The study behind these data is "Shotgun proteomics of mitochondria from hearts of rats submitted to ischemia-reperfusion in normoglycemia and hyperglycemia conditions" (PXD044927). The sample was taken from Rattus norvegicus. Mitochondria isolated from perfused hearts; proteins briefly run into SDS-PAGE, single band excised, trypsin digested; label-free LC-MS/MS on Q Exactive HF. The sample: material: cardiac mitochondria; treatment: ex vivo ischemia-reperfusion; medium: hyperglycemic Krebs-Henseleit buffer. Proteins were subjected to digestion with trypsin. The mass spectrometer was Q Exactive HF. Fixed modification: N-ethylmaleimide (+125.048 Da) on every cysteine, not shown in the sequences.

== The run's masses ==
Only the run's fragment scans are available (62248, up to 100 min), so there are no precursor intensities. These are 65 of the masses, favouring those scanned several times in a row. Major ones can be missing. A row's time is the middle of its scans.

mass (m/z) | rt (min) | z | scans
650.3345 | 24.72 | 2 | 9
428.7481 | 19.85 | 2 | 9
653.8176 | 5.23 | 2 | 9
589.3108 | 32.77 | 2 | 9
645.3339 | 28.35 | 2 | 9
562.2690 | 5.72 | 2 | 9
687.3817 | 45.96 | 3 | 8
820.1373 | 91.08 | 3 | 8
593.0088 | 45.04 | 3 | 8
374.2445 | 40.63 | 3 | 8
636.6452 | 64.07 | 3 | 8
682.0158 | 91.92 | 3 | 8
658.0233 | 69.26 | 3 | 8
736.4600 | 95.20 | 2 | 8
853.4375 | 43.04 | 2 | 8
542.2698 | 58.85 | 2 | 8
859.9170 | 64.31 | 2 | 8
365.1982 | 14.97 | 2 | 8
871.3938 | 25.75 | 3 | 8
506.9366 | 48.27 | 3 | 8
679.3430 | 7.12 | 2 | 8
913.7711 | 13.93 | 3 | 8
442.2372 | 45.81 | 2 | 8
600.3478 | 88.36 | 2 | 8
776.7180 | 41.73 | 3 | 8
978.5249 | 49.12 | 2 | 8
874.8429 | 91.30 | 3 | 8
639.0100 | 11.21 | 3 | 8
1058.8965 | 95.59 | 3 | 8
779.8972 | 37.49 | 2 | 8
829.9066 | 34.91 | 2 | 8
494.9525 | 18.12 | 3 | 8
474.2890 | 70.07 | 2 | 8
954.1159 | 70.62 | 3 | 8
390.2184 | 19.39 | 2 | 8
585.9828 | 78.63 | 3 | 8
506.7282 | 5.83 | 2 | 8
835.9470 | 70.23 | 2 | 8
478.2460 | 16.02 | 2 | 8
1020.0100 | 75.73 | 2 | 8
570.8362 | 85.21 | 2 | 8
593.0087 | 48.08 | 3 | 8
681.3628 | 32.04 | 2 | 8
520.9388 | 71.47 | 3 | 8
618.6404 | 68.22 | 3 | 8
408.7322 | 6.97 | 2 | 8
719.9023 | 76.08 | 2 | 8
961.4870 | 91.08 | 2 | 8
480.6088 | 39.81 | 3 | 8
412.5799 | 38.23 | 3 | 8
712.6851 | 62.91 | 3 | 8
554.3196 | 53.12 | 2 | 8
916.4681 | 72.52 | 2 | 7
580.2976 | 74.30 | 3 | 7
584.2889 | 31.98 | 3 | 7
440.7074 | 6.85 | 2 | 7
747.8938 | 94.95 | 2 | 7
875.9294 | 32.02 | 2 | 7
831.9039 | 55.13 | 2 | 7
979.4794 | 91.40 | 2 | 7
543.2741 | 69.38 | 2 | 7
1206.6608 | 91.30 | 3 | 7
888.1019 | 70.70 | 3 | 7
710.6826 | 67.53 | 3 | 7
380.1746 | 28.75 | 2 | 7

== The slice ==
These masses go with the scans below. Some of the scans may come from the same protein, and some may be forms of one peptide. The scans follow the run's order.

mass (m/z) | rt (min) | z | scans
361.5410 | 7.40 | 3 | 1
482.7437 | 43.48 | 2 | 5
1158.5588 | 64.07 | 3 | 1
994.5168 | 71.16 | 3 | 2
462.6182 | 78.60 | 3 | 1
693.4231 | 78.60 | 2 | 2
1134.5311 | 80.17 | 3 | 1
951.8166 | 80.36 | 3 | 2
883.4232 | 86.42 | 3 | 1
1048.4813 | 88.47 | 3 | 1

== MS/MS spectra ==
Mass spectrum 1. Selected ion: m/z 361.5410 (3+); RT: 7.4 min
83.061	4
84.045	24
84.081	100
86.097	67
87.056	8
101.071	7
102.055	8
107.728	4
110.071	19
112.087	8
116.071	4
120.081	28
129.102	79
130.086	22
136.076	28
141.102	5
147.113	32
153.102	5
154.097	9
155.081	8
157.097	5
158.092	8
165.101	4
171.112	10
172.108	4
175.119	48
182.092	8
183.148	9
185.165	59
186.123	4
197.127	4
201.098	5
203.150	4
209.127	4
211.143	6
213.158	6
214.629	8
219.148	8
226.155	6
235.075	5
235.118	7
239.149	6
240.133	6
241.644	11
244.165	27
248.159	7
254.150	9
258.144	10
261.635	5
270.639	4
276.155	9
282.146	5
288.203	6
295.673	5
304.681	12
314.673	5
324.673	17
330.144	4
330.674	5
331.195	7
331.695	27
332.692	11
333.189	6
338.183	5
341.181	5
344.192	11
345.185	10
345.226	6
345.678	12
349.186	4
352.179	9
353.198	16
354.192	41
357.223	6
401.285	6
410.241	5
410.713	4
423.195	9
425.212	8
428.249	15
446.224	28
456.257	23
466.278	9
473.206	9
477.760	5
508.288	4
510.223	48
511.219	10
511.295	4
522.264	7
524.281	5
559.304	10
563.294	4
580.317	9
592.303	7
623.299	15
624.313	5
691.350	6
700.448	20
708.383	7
Match: KVFQNYRK
Certainty: very likely, 90%
Ion assignments:
84.045  Q-NH3 immonium
84.081  K-NH3 immonium
87.056  N immonium
101.071  Q immonium
112.087  R-NH3 immonium
120.081  F immonium
129.102  y1-H2O+
130.086  y1-NH3+
136.076  Y immonium
147.113  y1+
211.143  b2-NH3+
282.146  y4-NH3++
357.223  b3-H2O+
466.278  y3+
477.760  y7++
563.294  y4-NH3+
580.317  y4+
691.350  y5-NH3+
708.383  y5+

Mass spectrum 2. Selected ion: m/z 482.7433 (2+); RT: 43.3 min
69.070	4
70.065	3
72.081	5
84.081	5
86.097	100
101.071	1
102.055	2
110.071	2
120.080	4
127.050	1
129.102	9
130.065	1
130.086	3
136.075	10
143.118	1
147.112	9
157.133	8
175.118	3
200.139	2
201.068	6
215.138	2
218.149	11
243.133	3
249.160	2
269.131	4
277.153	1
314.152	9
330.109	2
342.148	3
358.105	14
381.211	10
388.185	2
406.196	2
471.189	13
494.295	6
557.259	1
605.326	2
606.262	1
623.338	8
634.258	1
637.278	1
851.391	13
Match: ICELYAK
Certainty: very likely, 95%
Ion assignments:
84.081  K-NH3 immonium
86.097  L/I immonium
102.055  E immonium
129.102  y1-H2O+
130.086  y1-NH3+
136.075  Y immonium
147.112  y1+
200.139  y2-H2O+
215.138  internal EL-CO
218.149  y2+
243.133  internal EL
249.160  internal LY-CO
277.153  internal LY
314.152  a2+
330.109  internal CE-CO
342.148  b2+
358.105  internal CE
381.211  y3+
388.185  internal ELY-H2O
406.196  internal ELY
471.189  b3+
494.295  y4+
605.326  y5-H2O+
623.338  y5+
851.391  y6+

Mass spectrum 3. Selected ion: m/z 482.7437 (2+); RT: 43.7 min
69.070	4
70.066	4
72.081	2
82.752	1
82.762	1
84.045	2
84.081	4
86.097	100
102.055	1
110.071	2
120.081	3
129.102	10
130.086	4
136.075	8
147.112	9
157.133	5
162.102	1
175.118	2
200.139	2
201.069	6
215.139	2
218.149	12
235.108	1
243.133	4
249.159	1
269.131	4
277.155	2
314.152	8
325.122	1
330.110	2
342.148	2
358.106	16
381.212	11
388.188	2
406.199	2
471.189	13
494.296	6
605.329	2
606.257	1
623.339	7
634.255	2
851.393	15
The same precursor as scan 2 and at about the same time. The peaks in common include scan 2's b2+, b3+, y1+, y2+, y3+, y4+, y5+ and y6+.
Match: ICELYAK
Certainty: very likely, 95%
Ion assignments:
84.045  E-H2O immonium
84.081  K-NH3 immonium
86.097  L/I immonium
102.055  E immonium
129.102  y1-H2O+
130.086  y1-NH3+
136.075  Y immonium
147.112  y1+
200.139  y2-H2O+
215.139  internal EL-CO
218.149  y2+
235.108  internal YA
243.133  internal EL
249.159  internal LY-CO
277.155  internal LY
314.152  a2+
330.110  internal CE-CO
342.148  b2+
358.106  internal CE
381.212  y3+
388.188  internal ELY-H2O
406.199  internal ELY
471.189  b3+
494.296  y4+
605.329  y5-H2O+
623.339  y5+
634.255  internal CELY
851.393  y6+

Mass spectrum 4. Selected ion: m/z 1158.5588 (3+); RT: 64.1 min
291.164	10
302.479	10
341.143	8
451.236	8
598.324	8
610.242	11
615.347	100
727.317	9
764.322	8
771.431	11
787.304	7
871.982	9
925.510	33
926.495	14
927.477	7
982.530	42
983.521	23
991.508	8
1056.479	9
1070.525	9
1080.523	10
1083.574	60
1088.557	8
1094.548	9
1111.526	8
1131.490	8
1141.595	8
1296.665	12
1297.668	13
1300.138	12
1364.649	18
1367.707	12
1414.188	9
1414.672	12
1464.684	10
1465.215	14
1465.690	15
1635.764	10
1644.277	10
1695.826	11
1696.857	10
Match: SVGDGETVEFDVVEGEKGAEAAN[Deamidated]VTGPGGVPVQGSK
Certainty: likely, 80%
Ion assignments:
291.164  y3+
341.143  b4-H2O+
598.324  y6-NH3+
615.347  y6+
727.317  b8-H2O+
771.431  y8+
925.510  y10+
982.530  y11+
1070.525  y23++
1083.574  y12+
1297.668  y14+
1465.215  y30++
1635.764  y34-NH3++
1644.277  y34++
1696.857  y19+

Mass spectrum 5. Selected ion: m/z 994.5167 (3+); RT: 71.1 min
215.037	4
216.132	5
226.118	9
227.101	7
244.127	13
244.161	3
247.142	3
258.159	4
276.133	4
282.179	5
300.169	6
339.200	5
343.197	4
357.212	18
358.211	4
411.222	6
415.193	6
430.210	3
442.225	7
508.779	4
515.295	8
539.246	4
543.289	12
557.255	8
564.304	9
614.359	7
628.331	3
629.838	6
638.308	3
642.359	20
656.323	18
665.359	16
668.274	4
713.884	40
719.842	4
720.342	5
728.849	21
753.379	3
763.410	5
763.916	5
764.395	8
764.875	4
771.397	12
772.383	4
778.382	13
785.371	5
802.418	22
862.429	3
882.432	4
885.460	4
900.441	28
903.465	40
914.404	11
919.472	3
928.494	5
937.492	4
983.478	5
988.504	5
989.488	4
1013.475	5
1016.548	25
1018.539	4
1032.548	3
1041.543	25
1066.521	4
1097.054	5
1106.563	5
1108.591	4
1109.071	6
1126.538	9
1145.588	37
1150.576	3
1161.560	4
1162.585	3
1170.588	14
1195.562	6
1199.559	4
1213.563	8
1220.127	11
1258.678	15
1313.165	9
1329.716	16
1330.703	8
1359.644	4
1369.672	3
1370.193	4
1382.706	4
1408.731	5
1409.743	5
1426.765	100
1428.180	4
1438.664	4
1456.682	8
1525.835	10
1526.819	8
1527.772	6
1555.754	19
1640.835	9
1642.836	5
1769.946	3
Match: KDIWVEEPESKDVPAIEITHTFLER
Certainty: near certain, 99%
Ion assignments:
216.132  a2+
226.118  b2-H2O+
227.101  b2-NH3+
244.127  b2+
282.179  internal PAI
300.169  internal IW
339.200  b3-H2O+
343.197  internal KDV
357.212  b3+
411.222  internal PAIE
415.193  internal DIW
442.225  internal PESK
508.779  y8++
515.295  a4+
543.289  b4+
557.255  internal PESKD
564.304  y4+
629.838  y10++
642.359  b5+
656.323  internal PESKDV
665.359  y5+
713.884  y12++
719.842  b12-H2O++
720.342  b12-NH3++
728.849  b12++
753.379  b6-H2O+
763.410  y13++
763.916  y13++ M+1
771.397  b6+
778.382  b13++
802.418  y6+
862.429  b15++
882.432  b7-H2O+
885.460  y7-H2O+
900.441  b7+
903.465  y7+
928.494  y16++
983.478  b17++
988.504  parent-H2O+++
1016.548  y8+
1032.548  y18-H2O++
1041.543  y18++
1097.054  y19-H2O++
1126.538  b9+
1145.588  y9+
1150.576  b20-NH3++
1170.588  y20++
1195.562  b10-H2O+
1213.563  b10+
1220.127  y21++
1258.678  y10+
1313.165  y22++
1329.716  y11+
1408.731  y12-H2O+
1409.743  y12-NH3+
1426.765  y12+
1438.664  b12-H2O+
1456.682  b12+
1525.835  y13+
1527.772  a13+
1555.754  b13+
1640.835  y14+

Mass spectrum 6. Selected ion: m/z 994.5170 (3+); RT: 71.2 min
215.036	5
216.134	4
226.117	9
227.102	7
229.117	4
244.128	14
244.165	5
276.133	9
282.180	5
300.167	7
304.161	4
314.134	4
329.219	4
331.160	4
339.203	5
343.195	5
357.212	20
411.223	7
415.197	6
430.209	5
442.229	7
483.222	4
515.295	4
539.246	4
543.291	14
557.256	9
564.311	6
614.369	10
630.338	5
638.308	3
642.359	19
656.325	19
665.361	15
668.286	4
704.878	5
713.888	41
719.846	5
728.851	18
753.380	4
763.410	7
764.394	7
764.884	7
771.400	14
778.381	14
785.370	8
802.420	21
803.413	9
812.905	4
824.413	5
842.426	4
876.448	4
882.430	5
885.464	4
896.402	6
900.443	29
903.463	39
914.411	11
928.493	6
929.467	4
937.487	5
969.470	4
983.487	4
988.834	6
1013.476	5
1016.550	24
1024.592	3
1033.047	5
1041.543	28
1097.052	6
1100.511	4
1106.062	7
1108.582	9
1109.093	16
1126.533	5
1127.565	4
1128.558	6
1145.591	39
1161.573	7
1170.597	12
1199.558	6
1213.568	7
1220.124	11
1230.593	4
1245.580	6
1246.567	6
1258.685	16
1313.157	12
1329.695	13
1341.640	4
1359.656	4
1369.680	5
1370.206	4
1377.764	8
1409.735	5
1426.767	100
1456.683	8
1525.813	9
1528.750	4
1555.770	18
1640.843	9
Same precursor as scan 5 and at about the same time. Shared peaks include scan 5's y13+, y13++, y14+, y16++, y18++, y20++, y21++ and y22++.
Match: KDIWVEEPESKDVPAIEITHTFLER
Certainty: near certain, 99%
Ion assignments:
216.134  a2+
226.117  b2-H2O+
227.102  b2-NH3+
229.117  internal DI
244.128  b2+
282.180  internal PAI
300.167  internal IW
304.161  y2+
314.134  internal PES
329.219  a3+
331.160  internal SKD
339.203  b3-H2O+
343.195  internal KDV
357.212  b3+
411.223  internal PAIE
415.197  internal DIW
442.229  internal PESK
515.295  a4+
543.291  b4+
557.256  internal PESKD
564.311  y4+
642.359  b5+
656.325  internal PESKDV
665.361  y5+
704.878  y12-H2O++
713.888  y12++
719.846  b12-H2O++
728.851  b12++
753.380  b6-H2O+
763.410  y13++
771.400  b6+
778.381  b13++
802.420  y6+
882.430  b7-H2O+
885.464  y7-H2O+
900.443  b7+
903.463  y7+
928.493  y16++
983.487  b17++
988.834  parent-NH3+++
1016.550  y8+
1041.543  y18++
1097.052  y19-H2O++
1106.062  y19++
1126.533  b9+
1127.565  y9-H2O+
1128.558  y9-NH3+
1145.591  y9+
1161.573  y20-H2O++
1170.597  y20++
1213.568  b10+
1220.124  y21++
1258.685  y10+
1313.157  y22++
1329.695  y11+
1369.680  y23++
1409.735  y12-NH3+
1426.767  y12+
1456.683  b12+
1525.813  y13+
1555.770  b13+
1640.843  y14+

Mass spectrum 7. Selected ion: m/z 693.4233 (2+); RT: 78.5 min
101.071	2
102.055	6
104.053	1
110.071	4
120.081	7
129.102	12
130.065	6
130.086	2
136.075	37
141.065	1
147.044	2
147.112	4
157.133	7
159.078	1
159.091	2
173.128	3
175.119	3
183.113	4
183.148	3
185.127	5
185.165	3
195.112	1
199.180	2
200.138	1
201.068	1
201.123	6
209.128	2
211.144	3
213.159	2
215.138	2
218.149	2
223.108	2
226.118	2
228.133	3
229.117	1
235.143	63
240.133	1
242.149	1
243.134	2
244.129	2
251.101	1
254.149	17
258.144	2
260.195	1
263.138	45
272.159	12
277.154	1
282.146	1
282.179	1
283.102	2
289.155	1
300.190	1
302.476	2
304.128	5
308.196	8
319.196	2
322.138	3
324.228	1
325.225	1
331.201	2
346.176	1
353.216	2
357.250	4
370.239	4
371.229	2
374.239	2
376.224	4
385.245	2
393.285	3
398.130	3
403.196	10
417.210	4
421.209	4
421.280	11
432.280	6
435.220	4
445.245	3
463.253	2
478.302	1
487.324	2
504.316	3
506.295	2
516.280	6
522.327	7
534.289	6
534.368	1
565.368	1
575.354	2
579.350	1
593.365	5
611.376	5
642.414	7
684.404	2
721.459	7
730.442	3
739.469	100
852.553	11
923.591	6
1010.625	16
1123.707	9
Match: YVISAIPPILTAK
Certainty: near certain, 99%
Ion assignments:
129.102  y1-H2O+
130.086  y1-NH3+
136.075  Y immonium
141.065  internal SA-H2O
147.112  y1+
157.133  internal AI-CO
159.078  internal SA
183.148  internal IP-CO
185.127  internal AI
185.165  internal VI-CO
195.112  internal PP
200.138  y2-H2O+
201.123  y2-NH3+
211.144  internal IP
213.159  internal VI
215.138  internal LT
218.149  y2+
235.143  a2+
254.149  internal ISA-H2O
263.138  b2+
272.159  internal ISA
282.179  internal AIP
300.190  internal VIS
308.196  internal IPP
319.196  y3+
324.228  internal PIL
370.239  y7++
371.229  internal VISA
376.224  b3+
385.245  internal ISAI
421.280  internal IPPI
432.280  y4+
445.245  b4-H2O+
463.253  b4+
506.295  a5+
516.280  b5-H2O+
522.327  internal PPILT
534.289  b5+
593.365  internal PPILTA
642.414  y6+
721.459  y7-H2O+
739.469  y7+
852.553  y8+
923.591  y9+
1010.625  y10+
1123.707  y11+

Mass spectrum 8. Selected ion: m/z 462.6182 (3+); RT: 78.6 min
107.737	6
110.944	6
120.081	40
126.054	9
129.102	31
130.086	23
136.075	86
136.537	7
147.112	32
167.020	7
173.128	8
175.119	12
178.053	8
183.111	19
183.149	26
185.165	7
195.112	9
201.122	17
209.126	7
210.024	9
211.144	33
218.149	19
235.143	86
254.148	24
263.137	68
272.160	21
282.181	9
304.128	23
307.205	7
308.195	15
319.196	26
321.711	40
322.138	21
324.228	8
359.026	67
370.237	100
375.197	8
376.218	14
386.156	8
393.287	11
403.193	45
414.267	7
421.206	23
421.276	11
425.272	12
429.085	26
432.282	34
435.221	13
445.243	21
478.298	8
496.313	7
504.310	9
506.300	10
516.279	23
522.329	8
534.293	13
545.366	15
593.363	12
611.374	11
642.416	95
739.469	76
Same neutral mass as scan 7, in a different charge state and at about the same time. Shared peaks include that scan's b5+, y1+, y2+, y3+, y4+, y6+, y7+ and y7++.
Match: YVISAIPPILTAK
Certainty: near certain, 99%
Ion assignments:
129.102  y1-H2O+
130.086  y1-NH3+
136.075  Y immonium
147.112  y1+
183.149  internal IP-CO
195.112  internal PP
201.122  y2-NH3+
211.144  internal IP
218.149  y2+
235.143  a2+
254.148  internal ISA-H2O
263.137  b2+
272.160  internal ISA
282.181  internal AIP
308.195  internal IPP
319.196  y3+
321.711  y6++
324.228  internal PIL
370.237  y7++
376.218  b3+
414.267  y4-H2O+
421.276  internal IPPI
425.272  internal PILT
432.282  y4+
445.243  b4-H2O+
496.313  internal PILTA
516.279  b5-H2O+
522.329  internal PPILT
534.293  b5+
545.366  y5+
593.363  internal PPILTA
642.416  y6+
739.469  y7+

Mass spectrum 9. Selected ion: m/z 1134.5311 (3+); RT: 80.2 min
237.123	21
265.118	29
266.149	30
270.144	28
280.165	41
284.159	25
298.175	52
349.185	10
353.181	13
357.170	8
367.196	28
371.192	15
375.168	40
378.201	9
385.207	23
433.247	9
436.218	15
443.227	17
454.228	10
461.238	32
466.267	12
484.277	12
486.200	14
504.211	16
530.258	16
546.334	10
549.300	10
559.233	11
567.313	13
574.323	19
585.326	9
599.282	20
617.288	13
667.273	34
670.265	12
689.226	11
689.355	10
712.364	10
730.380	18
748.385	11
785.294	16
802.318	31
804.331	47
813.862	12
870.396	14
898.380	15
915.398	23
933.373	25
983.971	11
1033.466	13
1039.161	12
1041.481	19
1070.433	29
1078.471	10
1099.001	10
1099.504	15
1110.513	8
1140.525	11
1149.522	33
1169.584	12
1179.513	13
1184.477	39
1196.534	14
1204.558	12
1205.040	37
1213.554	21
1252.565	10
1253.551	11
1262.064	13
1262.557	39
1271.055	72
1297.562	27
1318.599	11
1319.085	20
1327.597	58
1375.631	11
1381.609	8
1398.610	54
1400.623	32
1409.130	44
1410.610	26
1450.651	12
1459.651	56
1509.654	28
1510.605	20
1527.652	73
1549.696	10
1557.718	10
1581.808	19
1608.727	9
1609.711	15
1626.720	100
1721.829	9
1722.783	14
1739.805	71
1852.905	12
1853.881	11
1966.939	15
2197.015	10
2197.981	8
Match: LSSPVTYIDQTDDNIIVETLNHEHYECK
Certainty: near certain, 99%
Ion assignments:
237.123  internal TY-CO
265.118  internal TY
266.149  internal SPV-H2O
270.144  b3-H2O+
280.165  internal PVT-H2O
284.159  internal SPV
298.175  internal PVT
367.196  b4-H2O+
371.192  internal SSPV
375.168  y2+
378.201  internal TYI
385.207  b4+
461.238  internal PVTY
466.267  b5-H2O+
484.277  b5+
486.200  y3-H2O+
504.211  y3+
567.313  b6-H2O+
574.323  internal PVTYI
585.326  b6+
667.273  y4+
730.380  b7-H2O+
748.385  b7+
804.331  y5+
813.862  y12++
870.396  y13++
933.373  y6+
983.971  y15++
1041.481  y16++
1070.433  y7+
1099.001  y17++
1099.504  y17++ M+1
1140.525  y18-H2O++
1149.522  y18++
1184.477  y8+
1204.558  y19-H2O++
1205.040  y19-NH3++
1213.554  y19++
1262.064  y20-H2O++
1262.557  y20-NH3++
1271.055  y20++
1297.562  y9+
1318.599  y21-H2O++
1319.085  y21-NH3++
1327.597  y21++
1398.610  y10+
1400.623  y22-NH3++
1409.130  y22++
1450.651  y23-H2O++
1459.651  y23++
1509.654  y11-H2O+
1510.605  y11-NH3+
1527.652  y11+
1549.696  b14+
1557.718  y25++
1608.727  y12-H2O+
1609.711  y12-NH3+
1626.720  y12+
1722.783  y13-NH3+
1739.805  y13+
1852.905  y14+
1966.939  y15+

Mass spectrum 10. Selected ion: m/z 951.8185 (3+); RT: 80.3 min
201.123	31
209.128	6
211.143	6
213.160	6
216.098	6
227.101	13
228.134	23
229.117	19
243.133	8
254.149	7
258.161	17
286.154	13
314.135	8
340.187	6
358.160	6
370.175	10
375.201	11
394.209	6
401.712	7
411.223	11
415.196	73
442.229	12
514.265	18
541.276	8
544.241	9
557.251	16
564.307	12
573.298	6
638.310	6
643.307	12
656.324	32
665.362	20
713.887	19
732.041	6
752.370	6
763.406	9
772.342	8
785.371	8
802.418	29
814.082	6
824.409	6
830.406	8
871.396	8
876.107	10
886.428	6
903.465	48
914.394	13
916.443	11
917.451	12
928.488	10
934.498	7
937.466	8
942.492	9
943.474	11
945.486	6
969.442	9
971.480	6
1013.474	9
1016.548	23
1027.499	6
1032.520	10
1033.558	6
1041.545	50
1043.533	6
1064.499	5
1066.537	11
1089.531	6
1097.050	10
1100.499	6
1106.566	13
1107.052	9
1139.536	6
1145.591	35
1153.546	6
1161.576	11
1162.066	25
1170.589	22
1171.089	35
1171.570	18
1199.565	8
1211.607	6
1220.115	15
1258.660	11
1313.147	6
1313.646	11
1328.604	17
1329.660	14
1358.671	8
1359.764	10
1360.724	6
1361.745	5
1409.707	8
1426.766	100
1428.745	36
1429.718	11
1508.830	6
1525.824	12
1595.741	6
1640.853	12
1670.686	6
Against scan 5, the neutral mass is about 128.09 Da lighter. Shared peaks include scan 5's y12++, y13+, y14+, y16++, y18++, y20++, y21++ and y22++. Shifted by that mass: scan 5's b3+ to 229.117 (b2+ here), b4+ to 415.196 (b3+ here), b5+ to 514.265 (b4+ here), b6+ to 643.307 (b5+ here), b7+ to 772.342 (b6+ here).
Match: DIWVEEPESKDVPAIEITHTFLER
Certainty: near certain, 99%
Ion assignments:
201.123  a2+
209.128  y3++
227.101  internal EP
229.117  b2+
243.133  internal IE
286.154  y2-H2O+
314.135  internal PES
358.160  internal VEE
401.712  y6++
411.223  internal PAIE
415.196  b3+
442.229  internal PESK
514.265  b4+
544.241  internal WVEE
557.251  internal PESKD
564.307  y4+
573.298  y9++
643.307  b5+
656.324  internal PESKDV
665.362  y5+
713.887  y12++
772.342  b6+
802.418  y6+
886.428  y7-NH3+
903.465  y7+
928.488  y16++
1016.548  y8+
1041.545  y18++
1097.050  y19-H2O++
1145.591  y9+
1161.576  y20-H2O++
1162.066  y20-NH3++
1170.589  y20++
1171.089  y20++ M+1
1211.607  y21-NH3++
1220.115  y21++
1258.660  y10+
1313.147  y22++
1313.646  y22++ M+1
1328.604  b11+
1426.766  y12+
1508.830  y13-NH3+
1525.824  y13+
1595.741  b14+
1640.853  y14+

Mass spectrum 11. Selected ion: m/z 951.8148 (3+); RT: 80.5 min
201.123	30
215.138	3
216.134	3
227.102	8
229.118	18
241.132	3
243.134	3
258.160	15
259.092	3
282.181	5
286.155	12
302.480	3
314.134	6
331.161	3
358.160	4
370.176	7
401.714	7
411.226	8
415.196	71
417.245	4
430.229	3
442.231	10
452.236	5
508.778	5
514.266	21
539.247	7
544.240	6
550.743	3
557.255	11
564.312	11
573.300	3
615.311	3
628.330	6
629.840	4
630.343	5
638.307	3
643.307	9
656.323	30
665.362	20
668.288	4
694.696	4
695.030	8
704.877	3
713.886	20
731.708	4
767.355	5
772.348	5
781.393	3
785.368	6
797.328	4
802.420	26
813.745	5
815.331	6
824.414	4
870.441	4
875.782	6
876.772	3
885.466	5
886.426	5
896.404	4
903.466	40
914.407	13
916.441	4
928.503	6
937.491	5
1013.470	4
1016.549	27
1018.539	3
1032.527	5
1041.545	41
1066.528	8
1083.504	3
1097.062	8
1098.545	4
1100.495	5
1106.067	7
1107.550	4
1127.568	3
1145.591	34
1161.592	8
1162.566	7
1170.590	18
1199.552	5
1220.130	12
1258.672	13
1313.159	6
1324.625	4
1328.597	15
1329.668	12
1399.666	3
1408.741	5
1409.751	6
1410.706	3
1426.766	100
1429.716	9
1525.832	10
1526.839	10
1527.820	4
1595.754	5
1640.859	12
Same precursor as scan 10 and at about the same time. Recurring here: that scan's y12++, y13+, y14+, y16++, y18++, y20++, y21++ and y22++.
Match: DIWVEEPESKDVPAIEITHTFLER
Certainty: near certain, 99%
Ion assignments:
201.123  a2+
215.138  internal IT
216.134  internal SK
227.102  internal EP
229.118  b2+
243.134  internal IE
258.160  internal WV-CO
259.092  internal EE
282.181  internal PAI
286.155  internal WV
314.134  internal PES
331.161  internal SKD
358.160  internal VEE
401.714  y6++
411.226  internal PAIE
415.196  b3+
417.245  y3+
430.229  internal SKDV
442.231  internal PESK
452.236  y7++
508.778  y8++
514.266  b4+
544.240  internal WVEE
557.255  internal PESKD
564.312  y4+
573.300  y9++
615.311  a5+
629.840  y10++
630.343  y10++ M+1
643.307  b5+
656.323  internal PESKDV
665.362  y5+
704.877  y12-H2O++
713.886  y12++
772.348  b6+
802.420  y6+
813.745  y21+++
903.466  y7+
928.503  y16++
1016.549  y8+
1041.545  y18++
1097.062  y19-H2O++
1106.067  y19++
1145.591  y9+
1161.592  y20-H2O++
1170.590  y20++
1220.130  y21++
1258.672  y10+
1313.159  y22++
1328.597  b11+
1409.751  y12-NH3+
1426.766  y12+
1525.832  y13+
1526.839  y13+ M+1
1595.754  b14+
1640.859  y14+

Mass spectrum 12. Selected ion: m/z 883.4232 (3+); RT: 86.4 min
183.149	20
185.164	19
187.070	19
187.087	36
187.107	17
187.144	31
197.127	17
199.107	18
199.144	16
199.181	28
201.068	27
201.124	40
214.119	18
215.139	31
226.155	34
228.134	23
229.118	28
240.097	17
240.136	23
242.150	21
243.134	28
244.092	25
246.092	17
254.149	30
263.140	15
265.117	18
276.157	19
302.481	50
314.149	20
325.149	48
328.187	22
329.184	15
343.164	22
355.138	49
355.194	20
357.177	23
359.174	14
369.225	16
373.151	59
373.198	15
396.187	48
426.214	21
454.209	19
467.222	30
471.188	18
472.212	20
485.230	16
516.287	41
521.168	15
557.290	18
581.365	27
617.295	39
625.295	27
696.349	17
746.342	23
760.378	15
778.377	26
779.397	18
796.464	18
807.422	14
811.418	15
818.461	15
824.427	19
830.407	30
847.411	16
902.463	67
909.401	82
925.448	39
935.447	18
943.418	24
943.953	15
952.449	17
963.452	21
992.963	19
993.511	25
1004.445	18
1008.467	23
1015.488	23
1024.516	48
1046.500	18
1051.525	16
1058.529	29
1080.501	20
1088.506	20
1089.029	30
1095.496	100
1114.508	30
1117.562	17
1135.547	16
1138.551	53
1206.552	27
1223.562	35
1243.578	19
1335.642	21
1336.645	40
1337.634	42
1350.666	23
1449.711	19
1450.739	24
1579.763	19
Match: EGWVEQ[Deamidated]DPKEILQSVYECIEK
Certainty: likely, 75%
Runners-up: EGWVEQDPKEILQSVYECIEK at M+1, long shot, 15%
The 1 Da shift has two readings: isotope or deamidation.
Ion assignments (first sequence):
187.070  b2+
276.157  y2+
329.184  internal LQS
355.138  b3-H2O+
373.151  b3+
454.209  b4-H2O+
471.188  internal ECI
472.212  b4+
521.168  internal YEC
581.365  internal PKEIL
617.295  y4+
746.342  y5+
902.463  y14++
909.401  y6+
1008.467  y7+
1015.488  y16-H2O++
1024.516  y16++
1080.501  y17-NH3++
1089.029  y17++
1095.496  y8+
1138.551  y18++
1206.552  y9-NH3+
1223.562  y9+
1336.645  y10+
1449.711  y11+

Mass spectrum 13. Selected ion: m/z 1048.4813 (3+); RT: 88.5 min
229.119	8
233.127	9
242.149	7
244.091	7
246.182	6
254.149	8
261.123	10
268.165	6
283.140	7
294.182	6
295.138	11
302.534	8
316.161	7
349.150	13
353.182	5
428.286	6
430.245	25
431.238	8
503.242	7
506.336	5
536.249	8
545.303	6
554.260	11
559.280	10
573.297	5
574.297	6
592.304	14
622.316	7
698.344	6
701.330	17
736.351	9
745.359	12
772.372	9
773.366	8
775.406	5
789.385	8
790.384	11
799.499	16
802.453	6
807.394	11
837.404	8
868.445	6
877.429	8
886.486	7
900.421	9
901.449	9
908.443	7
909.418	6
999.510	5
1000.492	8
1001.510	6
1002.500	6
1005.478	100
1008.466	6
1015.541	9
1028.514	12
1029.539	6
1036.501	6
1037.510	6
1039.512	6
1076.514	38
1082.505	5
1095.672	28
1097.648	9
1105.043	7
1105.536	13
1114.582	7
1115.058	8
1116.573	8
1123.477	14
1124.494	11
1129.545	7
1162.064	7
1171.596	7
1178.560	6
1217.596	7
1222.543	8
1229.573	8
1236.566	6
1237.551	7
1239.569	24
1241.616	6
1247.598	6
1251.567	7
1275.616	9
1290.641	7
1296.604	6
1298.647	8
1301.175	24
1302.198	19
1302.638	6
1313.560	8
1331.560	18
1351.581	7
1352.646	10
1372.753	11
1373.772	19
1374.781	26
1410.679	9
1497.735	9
Match: EVGTSYGCYFVPAFSGLYAPYWEPSAR at M+1
Certainty: very likely, 90%
Ion assignments:
229.119  b2+
268.165  internal VPA
316.161  y3-NH3+
430.245  y4+
503.242  y8++
559.280  y5+
745.359  y6+
908.443  y7+
1005.478  y8+
1076.514  y9+
1222.543  y10-NH3+
1239.569  y10+
1313.560  b11-H2O+
1331.560  b11+
1352.646  y11+

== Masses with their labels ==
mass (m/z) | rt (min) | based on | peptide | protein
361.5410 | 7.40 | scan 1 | KVFQNYRK | Anxa1
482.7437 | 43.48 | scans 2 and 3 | ICELYAK | Maoa (or a close relative)
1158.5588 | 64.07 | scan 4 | SVGDGETVEFDVVEGEKGAEAAN[Deamidated]VTGPGGVPVQGSK (uncertain) | Ybx1, if the peptide is right
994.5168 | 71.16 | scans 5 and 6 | KDIWVEEPESKDVPAIEITHTFLER | Maoa
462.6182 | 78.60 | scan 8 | YVISAIPPILTAK | Maoa
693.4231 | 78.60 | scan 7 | YVISAIPPILTAK | Maoa
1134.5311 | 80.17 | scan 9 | LSSPVTYIDQTDDNIIVETLNHEHYECK | Maoa
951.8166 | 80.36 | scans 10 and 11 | DIWVEEPESKDVPAIEITHTFLER | Maoa
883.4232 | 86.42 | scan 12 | EGWVEQ[Deamidated]DPKEILQSVYECIEK (uncertain) | Gk
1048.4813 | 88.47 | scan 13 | EVGTSYGCYFVPAFSGLYAPYWEPSAR at M+1 | Gk

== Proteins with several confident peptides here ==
- Scans 2, 3, 5, 6, 7, 8, 9, 10 and 11: 5 peptides of Amine oxidase [flavin-containing] A (Maoa, P21396). These scans cover residues 240-280, 373-379 and 469-493 of its 526 residues. 1 of the peptides could also come from a close relative.
- Scans 12 and 13: 2 peptides of Glycerol kinase (Gk, Q63060). These scans cover residues 50-70 and 357-383 of its 559 residues.